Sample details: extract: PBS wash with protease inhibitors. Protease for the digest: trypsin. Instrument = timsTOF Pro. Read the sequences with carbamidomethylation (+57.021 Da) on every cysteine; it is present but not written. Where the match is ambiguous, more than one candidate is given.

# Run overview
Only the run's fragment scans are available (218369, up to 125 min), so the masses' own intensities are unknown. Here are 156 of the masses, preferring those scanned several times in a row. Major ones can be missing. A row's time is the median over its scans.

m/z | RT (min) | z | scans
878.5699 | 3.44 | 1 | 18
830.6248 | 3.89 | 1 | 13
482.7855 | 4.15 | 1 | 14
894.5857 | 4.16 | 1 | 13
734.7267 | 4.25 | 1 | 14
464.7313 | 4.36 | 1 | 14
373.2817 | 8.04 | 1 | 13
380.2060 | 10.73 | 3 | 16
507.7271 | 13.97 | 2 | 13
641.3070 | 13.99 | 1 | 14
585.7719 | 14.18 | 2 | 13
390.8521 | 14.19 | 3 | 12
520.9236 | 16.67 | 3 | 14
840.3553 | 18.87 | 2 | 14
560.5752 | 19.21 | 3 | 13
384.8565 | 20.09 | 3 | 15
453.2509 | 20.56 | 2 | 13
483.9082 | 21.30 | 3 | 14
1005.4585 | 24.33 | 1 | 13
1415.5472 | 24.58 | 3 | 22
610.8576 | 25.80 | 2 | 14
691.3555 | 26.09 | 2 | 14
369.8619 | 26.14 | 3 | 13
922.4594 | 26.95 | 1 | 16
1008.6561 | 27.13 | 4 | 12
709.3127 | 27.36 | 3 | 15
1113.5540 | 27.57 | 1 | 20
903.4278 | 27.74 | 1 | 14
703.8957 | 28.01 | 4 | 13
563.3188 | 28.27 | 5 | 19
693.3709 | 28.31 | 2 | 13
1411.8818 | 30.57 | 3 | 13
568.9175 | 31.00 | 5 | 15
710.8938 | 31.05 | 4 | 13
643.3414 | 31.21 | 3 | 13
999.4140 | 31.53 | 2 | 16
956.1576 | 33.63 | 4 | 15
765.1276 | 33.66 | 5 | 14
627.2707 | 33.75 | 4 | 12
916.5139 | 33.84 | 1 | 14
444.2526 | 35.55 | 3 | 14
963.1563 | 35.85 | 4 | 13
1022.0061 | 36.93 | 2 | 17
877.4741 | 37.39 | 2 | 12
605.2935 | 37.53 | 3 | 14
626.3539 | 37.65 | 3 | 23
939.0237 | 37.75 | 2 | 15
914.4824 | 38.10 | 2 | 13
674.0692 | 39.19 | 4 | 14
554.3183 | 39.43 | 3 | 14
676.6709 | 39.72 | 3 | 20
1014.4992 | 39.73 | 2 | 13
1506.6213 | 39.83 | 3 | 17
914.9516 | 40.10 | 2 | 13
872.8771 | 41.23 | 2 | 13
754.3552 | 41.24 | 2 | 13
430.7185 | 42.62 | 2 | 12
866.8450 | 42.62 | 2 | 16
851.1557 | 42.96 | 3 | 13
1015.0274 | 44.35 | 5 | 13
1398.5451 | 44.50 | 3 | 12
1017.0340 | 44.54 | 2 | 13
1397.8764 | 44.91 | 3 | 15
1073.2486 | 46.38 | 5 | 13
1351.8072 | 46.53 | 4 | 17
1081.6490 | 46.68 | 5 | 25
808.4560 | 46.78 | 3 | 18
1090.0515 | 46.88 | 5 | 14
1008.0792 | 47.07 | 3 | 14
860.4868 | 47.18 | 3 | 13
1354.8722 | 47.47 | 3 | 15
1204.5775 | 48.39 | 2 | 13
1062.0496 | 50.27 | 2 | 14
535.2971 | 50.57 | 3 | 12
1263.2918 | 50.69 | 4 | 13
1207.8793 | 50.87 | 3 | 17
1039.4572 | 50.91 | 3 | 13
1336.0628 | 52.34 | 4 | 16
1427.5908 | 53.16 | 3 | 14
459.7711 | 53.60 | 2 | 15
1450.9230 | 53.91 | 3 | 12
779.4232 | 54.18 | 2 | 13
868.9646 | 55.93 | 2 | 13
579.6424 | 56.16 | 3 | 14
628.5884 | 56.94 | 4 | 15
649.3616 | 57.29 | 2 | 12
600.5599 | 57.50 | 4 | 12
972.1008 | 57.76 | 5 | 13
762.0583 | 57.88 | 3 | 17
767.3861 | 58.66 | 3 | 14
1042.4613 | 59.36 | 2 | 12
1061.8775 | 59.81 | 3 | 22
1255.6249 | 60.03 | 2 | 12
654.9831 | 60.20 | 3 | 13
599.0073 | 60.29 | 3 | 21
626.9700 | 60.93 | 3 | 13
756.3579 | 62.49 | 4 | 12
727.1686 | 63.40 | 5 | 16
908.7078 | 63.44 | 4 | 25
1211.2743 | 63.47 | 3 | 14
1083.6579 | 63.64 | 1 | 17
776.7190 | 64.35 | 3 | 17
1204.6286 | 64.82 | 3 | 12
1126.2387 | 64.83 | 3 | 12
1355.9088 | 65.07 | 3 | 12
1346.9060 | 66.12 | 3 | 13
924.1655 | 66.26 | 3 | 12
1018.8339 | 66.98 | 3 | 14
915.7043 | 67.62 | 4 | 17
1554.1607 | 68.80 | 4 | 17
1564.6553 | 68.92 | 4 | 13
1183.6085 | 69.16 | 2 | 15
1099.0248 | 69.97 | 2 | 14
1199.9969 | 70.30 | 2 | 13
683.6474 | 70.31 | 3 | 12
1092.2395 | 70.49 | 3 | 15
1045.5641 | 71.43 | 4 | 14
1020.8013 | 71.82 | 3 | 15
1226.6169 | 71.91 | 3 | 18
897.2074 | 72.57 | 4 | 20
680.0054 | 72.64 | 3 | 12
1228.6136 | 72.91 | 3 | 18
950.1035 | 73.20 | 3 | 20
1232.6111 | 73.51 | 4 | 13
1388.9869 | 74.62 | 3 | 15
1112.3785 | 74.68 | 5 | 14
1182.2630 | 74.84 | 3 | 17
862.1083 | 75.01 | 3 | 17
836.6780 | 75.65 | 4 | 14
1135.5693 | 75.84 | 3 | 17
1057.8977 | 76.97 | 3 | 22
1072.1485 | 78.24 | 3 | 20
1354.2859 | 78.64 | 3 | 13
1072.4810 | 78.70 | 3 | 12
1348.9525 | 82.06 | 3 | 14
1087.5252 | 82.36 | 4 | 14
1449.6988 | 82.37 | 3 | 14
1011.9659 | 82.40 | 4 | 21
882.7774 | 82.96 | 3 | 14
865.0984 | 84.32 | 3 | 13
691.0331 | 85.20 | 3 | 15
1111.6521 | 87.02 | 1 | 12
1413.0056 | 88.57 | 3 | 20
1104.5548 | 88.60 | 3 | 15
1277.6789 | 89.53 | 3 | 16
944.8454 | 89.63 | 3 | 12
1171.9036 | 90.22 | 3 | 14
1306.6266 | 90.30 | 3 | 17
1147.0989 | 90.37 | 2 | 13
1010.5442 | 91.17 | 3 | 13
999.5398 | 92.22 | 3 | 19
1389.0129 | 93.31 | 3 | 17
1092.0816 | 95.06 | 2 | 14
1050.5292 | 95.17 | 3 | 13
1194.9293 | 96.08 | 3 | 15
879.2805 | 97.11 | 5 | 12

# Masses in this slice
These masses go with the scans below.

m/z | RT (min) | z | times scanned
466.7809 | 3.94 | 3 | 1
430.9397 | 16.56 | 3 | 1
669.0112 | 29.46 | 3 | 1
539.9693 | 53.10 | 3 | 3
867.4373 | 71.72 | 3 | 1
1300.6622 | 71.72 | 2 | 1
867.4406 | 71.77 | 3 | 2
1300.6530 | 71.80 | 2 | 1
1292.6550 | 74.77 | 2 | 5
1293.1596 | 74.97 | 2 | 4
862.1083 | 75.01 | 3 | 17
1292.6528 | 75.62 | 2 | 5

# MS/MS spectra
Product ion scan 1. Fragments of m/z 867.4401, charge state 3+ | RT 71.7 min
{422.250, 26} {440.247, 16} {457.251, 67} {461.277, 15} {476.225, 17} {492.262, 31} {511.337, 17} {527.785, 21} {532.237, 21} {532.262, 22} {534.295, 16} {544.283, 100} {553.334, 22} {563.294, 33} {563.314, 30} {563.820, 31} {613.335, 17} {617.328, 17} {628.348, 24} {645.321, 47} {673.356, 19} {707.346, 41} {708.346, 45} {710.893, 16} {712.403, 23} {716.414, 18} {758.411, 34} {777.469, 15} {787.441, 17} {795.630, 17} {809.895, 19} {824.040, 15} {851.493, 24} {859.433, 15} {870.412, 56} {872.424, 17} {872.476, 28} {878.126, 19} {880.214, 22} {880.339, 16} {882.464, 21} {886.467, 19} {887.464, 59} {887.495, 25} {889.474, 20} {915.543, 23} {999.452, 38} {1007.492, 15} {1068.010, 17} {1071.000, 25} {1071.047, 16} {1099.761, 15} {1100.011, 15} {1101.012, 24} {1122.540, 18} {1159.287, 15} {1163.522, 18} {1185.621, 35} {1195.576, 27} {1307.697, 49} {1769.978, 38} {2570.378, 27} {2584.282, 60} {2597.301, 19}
Explained peaks: 457.251 y4, 544.283 y5, 707.346 y6, 870.412 y7, 999.452 y8, 532.237 b5, 645.321 b6, 758.411 b7, 886.467 b8, 1307.697 b13-H2O, 617.328 a6, 440.247 internal PAAVT, 553.334 internal PAAVTI
Peptide: M(ox)LN(deam)VGLLQPAAVTIYEYYSPNAR - 0.85

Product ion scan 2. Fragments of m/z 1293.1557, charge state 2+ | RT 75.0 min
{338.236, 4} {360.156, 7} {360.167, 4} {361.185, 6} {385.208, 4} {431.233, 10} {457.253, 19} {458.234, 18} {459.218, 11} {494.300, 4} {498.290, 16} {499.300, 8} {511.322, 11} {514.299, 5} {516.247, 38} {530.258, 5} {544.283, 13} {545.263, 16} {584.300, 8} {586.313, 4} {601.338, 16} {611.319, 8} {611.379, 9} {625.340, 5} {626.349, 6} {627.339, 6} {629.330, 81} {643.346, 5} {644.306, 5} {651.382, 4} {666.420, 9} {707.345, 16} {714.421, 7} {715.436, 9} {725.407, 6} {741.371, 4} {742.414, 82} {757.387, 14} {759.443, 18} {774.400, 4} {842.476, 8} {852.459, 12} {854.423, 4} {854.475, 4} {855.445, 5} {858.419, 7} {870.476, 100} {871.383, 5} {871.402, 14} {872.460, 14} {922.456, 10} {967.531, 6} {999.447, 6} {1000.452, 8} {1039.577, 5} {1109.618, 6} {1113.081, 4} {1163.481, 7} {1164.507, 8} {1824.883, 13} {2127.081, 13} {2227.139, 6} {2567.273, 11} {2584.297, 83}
Explained peaks: 457.253 y4, 544.283 y5, 707.345 y6, 999.447 y8, 1113.081 y20(2+), 360.156 b3, 459.218 b4, 516.247 b5, 629.330 b6, 742.414 b7, 870.476 b8, 967.531 b9, 1109.618 b11, 1824.883 y16-H2O, 611.319 b6-H2O, 852.459 b8-H2O, 431.233 a4, 601.338 a6, 714.421 a7, 842.476 a8, 2584.297 p, 385.208 internal LN(deam)VG, 1000.452 y8 13C
Peptide: MLN(deam)VGLLQPAAVTIYEYYSPNAR isolated at M+1 - 0.85

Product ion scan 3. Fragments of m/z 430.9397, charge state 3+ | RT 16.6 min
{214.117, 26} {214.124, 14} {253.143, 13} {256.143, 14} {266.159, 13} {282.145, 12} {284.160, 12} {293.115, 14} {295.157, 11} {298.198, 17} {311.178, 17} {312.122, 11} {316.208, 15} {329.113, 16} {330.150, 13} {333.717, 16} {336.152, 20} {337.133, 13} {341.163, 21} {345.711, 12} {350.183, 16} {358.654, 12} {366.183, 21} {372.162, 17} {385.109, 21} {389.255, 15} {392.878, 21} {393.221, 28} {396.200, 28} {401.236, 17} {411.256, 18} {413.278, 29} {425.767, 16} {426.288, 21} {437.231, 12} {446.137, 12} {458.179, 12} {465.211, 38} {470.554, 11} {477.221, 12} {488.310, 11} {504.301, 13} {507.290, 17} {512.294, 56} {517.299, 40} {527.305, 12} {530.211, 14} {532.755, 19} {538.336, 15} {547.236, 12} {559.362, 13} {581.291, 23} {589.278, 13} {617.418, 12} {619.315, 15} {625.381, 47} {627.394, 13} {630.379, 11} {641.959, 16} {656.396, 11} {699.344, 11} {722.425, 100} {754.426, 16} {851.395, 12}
Explained peaks: 512.294 y4, 625.381 y5, 722.425 y6, 425.767 y7(2+), 333.717 b6(2+), 295.157 y2-NH3, 396.200 y3-NH3
Peptide: KVNVKPLVTHR - 0.90

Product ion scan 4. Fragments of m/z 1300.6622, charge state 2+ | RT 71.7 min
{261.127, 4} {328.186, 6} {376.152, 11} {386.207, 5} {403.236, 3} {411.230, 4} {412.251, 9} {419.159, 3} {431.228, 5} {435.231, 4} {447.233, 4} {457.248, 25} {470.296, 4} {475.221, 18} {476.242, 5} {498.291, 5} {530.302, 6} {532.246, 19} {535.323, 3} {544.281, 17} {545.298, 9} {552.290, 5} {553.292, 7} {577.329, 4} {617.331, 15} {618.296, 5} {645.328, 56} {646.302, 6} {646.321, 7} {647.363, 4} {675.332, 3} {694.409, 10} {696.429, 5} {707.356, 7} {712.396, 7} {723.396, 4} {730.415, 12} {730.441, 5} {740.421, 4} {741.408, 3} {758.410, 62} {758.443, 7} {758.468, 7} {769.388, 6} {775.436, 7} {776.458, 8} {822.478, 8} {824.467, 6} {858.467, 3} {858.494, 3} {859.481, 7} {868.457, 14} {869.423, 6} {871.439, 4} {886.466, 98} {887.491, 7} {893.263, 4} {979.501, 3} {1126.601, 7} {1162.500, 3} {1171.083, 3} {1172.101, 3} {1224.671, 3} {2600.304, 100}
Same neutral mass as scan 1, in a different charge state and at about the same time. The peaks in common include that scan's b5, b6, b7, b8, y4, y5 and y6.
Explained peaks: 457.248 y4, 544.281 y5, 707.356 y6, 1162.500 y9, 261.127 b2, 376.152 b3, 475.221 b4, 532.246 b5, 645.328 b6, 758.410 b7, 886.466 b8, 1224.671 b12, 694.409 b7-CH4SO, 868.457 b8-H2O, 617.331 a6, 730.415 a7, 2600.304 p, 328.186 internal LN(deam)V, 412.251 internal GLLQ
Peptide: M(ox)LN(deam)VGLLQPAAVTIYEYYSPNAR - 0.99

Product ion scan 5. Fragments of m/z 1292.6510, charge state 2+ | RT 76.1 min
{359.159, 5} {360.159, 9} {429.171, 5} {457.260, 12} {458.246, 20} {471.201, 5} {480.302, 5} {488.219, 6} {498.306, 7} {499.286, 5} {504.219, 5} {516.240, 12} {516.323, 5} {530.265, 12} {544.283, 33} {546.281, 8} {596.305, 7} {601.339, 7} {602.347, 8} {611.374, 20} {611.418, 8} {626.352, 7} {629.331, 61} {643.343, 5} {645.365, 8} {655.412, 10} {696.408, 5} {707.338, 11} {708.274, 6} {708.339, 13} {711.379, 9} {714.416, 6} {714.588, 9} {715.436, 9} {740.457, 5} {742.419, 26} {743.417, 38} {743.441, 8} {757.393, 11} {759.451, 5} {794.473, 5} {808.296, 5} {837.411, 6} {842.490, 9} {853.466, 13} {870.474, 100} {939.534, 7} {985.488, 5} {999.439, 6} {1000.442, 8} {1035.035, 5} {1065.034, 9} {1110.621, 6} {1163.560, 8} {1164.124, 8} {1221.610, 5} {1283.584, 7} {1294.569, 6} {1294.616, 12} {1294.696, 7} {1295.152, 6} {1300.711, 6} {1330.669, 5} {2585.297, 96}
Compared with scan 1, the neutral mass is about 16.01 Da lighter. Recurring here: scan 1's y4, y5, y6 and y8. Moved by the same mass: that scan's b8 to 870.474.
Explained peaks: 457.260 y4, 544.283 y5, 707.338 y6, 999.439 y8, 1035.035 y18(2+), 360.159 b3, 516.240 b5, 629.331 b6, 742.419 b7, 870.474 b8, 601.339 a6, 714.416 a7
Peptide: MLN(deam)VGLLQPAAVTIYEYYSPNAR - 0.80

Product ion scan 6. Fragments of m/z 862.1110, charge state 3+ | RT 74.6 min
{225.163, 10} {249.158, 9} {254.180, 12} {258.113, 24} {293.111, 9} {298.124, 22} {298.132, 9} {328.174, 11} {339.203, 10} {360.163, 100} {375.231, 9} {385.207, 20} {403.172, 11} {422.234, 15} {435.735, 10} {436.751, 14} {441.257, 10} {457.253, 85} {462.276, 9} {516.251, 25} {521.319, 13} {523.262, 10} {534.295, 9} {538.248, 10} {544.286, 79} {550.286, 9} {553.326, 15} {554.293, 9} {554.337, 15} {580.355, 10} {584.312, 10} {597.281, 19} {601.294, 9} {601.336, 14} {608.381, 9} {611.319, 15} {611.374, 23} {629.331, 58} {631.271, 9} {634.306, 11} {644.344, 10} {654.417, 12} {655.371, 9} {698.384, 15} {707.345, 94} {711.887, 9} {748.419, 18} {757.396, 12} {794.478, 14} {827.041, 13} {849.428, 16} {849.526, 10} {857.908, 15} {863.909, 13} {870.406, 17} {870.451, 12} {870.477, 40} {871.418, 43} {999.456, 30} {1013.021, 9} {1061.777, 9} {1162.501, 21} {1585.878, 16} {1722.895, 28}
Compared with scan 1, the neutral mass is about 15.99 Da lighter. Shared peaks include that scan's y4, y5, y6, y7 and y8. Moved by the same mass: that scan's b5 to 516.251, b6 to 629.331, b8 to 870.477.
Explained peaks: 457.253 y4, 544.286 y5, 707.345 y6, 870.406 y7, 999.456 y8, 1162.501 y9, 360.163 b3, 516.251 b5, 629.331 b6, 870.477 b8, 1585.878 b15, 849.428 y15-NH3(2+), 611.319 b6-H2O, 601.336 a6, 339.203 internal LQP, 385.207 internal LN(deam)VG
Peptide: MLN(deam)VGLLQPAAVTIYEYYSPNAR - 0.85

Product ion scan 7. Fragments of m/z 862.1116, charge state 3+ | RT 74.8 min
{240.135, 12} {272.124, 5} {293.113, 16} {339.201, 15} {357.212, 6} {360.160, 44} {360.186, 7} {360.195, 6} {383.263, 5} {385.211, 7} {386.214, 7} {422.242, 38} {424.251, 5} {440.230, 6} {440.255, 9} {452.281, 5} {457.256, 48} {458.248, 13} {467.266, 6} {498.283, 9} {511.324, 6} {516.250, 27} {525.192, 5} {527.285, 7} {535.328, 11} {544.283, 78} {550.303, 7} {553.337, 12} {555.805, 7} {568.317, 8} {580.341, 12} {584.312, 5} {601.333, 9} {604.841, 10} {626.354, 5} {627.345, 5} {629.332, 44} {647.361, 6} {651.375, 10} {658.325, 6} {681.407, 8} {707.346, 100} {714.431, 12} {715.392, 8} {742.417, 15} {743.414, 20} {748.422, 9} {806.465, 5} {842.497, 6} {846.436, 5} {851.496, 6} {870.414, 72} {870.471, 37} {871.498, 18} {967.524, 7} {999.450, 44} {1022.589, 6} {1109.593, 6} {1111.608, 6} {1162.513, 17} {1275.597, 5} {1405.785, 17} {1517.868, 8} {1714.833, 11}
The same precursor as scan 6 and at about the same time. Recurring here: scan 6's b6, b8, y4, y5, y6, y7, y8 and y9.
Explained peaks: 360.195 y3, 457.256 y4, 544.283 y5, 707.346 y6, 870.414 y7, 999.450 y8, 1162.513 y9, 1275.597 y10, 1714.833 y15, 360.160 b3, 516.250 b5, 629.332 b6, 742.417 b7, 870.471 b8, 967.524 b9, 1109.593 b11, 440.230 y4-NH3, 1405.785 b14-NH3, 601.333 a6, 240.135 internal PAA, 272.124 internal N(deam)VG, 293.113 internal YE, 339.201 internal LQP, 383.263 internal VGLL, 553.337 internal PAAVTI
Peptide: MLN(deam)VGLLQPAAVTIYEYYSPNAR - 0.95

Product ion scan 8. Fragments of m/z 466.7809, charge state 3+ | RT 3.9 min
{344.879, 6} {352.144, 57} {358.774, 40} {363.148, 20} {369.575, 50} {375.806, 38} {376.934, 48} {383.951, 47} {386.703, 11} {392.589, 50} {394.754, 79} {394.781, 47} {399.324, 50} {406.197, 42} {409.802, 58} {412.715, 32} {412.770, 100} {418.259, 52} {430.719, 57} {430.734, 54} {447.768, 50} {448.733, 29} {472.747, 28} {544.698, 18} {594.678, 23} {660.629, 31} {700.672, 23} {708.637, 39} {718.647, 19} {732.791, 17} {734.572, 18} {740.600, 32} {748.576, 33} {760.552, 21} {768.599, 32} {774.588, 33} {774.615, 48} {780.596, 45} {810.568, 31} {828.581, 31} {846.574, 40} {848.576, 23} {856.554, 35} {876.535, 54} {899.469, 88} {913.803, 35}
Explained peaks: none
Peptide: none found

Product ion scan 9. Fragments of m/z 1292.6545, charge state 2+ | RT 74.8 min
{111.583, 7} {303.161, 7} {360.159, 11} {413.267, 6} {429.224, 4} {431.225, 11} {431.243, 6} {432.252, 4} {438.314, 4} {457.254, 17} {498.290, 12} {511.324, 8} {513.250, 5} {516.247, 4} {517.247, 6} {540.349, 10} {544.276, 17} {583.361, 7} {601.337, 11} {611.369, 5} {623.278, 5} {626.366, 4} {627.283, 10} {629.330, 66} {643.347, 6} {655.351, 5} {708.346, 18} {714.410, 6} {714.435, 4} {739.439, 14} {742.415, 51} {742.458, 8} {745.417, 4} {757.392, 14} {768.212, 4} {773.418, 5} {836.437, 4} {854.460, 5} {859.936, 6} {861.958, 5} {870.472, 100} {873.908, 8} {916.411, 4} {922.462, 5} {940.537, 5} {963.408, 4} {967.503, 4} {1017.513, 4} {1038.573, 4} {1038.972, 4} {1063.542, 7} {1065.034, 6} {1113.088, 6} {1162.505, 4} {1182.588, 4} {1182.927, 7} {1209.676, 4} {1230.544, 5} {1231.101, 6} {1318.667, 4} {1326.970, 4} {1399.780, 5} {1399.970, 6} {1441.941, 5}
Explained peaks: 457.254 y4, 544.276 y5, 1162.505 y9, 1063.542 y19(2+), 1113.088 y20(2+), 360.159 b3, 516.247 b5, 629.330 b6, 742.415 b7, 870.472 b8, 1038.573 b10, 601.337 a6
Peptide: MLN(deam)VGLLQPAAVTIYEYYSPNAR - 0.45

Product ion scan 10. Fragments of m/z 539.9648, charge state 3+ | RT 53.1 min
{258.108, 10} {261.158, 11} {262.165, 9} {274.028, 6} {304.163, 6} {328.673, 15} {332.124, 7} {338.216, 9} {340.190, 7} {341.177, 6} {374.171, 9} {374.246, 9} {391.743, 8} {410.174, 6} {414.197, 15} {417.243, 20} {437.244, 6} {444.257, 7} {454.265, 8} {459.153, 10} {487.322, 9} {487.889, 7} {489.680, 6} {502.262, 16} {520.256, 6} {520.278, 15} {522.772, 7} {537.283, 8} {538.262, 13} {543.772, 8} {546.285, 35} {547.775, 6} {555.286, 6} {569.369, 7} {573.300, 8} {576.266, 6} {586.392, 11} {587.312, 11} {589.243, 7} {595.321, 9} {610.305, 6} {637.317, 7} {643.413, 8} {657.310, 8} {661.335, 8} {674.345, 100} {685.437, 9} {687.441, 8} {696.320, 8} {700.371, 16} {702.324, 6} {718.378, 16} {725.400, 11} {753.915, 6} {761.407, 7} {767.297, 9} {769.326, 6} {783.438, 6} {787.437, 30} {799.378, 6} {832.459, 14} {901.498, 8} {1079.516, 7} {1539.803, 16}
Explained peaks: 304.163 y2, 417.243 y3, 546.285 y4, 674.345 y5, 787.437 y6, 520.278 b4, 718.378 b6, 657.310 y5-NH3, 328.673 y5-H2O(2+), 340.190 b3-NH3, 502.262 b4-H2O, 700.371 b6-H2O
Peptide: LDKYPTLLQELER - 0.99

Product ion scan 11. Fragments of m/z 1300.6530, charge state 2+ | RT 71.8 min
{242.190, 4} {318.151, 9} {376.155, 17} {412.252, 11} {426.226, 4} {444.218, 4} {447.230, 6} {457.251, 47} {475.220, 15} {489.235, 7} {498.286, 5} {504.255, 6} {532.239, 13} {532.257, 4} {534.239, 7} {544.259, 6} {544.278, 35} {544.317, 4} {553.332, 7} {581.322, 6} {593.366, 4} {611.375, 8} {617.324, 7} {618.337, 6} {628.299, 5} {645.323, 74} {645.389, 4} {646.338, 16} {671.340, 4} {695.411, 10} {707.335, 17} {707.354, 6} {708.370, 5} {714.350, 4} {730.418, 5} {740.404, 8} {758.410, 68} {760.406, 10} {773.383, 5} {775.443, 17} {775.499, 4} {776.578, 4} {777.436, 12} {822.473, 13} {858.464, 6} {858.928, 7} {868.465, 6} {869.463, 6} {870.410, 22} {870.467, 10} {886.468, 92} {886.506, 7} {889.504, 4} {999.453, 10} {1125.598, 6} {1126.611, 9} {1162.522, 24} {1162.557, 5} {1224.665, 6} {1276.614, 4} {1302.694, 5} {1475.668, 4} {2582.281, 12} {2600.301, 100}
Same neutral mass as scan 1, in a different charge state and at about the same time. The peaks in common include scan 1's b6, b7, b8, y4, y5, y6, y7 and y8.
Explained peaks: 457.251 y4, 544.278 y5, 707.354 y6, 870.410 y7, 999.453 y8, 1162.522 y9, 376.155 b3, 475.220 b4, 532.239 b5, 645.323 b6, 758.410 b7, 886.468 b8, 1125.598 b11, 1224.665 b12, 628.299 b6-NH3, 740.404 b7-H2O, 822.473 b8-CH4SO, 868.465 b8-H2O, 447.230 a4, 730.418 a7, 2600.301 p, 412.252 internal GLLQ, 553.332 internal PAAVTI, 869.463 b8-H2O 13C
Peptide: M(ox)LN(deam)VGLLQPAAVTIYEYYSPNAR - 0.98

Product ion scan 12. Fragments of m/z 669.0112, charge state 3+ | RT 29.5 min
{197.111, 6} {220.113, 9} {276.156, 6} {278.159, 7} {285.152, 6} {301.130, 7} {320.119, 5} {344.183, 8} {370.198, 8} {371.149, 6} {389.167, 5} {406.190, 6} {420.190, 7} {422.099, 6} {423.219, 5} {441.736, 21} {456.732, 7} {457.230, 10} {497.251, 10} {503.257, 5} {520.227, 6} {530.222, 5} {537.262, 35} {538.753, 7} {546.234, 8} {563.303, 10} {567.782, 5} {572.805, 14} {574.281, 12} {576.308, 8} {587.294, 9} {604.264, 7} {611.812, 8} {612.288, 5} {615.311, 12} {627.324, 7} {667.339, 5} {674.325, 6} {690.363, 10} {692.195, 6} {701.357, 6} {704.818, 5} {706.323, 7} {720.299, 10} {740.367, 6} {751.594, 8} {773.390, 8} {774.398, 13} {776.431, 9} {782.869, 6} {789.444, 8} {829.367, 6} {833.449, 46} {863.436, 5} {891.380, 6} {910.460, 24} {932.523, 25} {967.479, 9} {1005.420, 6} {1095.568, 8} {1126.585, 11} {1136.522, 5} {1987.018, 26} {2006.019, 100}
Explained peaks: 576.308 y5, 776.431 y7, 833.449 y8, 932.523 y9, 1095.568 y10, 674.325 b6, 773.390 b7, 910.460 b8, 537.262 b9(2+), 615.311 b11(2+)
Peptide: KGQTCVVHYVGSLTDGRK - 0.90

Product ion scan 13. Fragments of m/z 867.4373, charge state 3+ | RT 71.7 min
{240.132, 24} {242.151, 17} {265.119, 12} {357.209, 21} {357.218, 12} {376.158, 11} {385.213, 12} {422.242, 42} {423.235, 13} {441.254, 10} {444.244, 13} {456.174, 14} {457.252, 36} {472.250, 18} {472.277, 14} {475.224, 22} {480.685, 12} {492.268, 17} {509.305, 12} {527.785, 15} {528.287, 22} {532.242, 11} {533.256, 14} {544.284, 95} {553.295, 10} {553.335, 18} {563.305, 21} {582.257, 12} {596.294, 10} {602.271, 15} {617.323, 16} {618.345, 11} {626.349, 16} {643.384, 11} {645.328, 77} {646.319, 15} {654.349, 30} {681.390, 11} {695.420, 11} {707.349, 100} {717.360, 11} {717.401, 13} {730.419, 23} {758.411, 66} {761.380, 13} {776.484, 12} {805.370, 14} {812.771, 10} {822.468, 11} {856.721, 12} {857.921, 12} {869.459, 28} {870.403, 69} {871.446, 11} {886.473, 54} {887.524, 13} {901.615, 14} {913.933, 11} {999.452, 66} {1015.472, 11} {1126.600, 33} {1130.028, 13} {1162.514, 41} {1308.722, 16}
Same neutral mass as scan 11, in a different charge state and at about the same time. Recurring here: that scan's b7, b8, y4, y5, y6, y7, y8 and y9.
Explained peaks: 457.252 y4, 544.284 y5, 707.349 y6, 870.403 y7, 999.452 y8, 1162.514 y9, 857.921 y15(2+), 376.158 b3, 475.224 b4, 532.242 b5, 645.328 b6, 758.411 b7, 886.473 b8, 822.468 b8-CH4SO, 730.419 a7, 240.132 internal PAA, 242.151 internal LQ, 456.174 internal YEY, 553.335 internal PAAVTI
Peptide: M(ox)LN(deam)VGLLQPAAVTIYEYYSPNAR - 0.95

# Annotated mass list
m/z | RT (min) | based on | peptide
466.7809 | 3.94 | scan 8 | no label
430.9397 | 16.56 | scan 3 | KVNVKPLVTHR
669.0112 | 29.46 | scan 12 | KGQTCVVHYVGSLTDGRK
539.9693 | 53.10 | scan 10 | LDKYPTLLQELER
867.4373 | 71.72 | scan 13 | M(ox)LN(deam)VGLLQPAAVTIYEYYSPNAR
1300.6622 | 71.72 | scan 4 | M(ox)LN(deam)VGLLQPAAVTIYEYYSPNAR
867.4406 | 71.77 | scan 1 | M(ox)LN(deam)VGLLQPAAVTIYEYYSPNAR
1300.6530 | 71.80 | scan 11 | M(ox)LN(deam)VGLLQPAAVTIYEYYSPNAR
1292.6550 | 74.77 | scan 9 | MLN(deam)VGLLQPAAVTIYEYYSPNAR (only a guess)
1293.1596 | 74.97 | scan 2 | MLN(deam)VGLLQPAAVTIYEYYSPNAR isolated at M+1
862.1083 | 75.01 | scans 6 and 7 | MLN(deam)VGLLQPAAVTIYEYYSPNAR
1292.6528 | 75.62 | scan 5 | MLN(deam)VGLLQPAAVTIYEYYSPNAR (uncertain)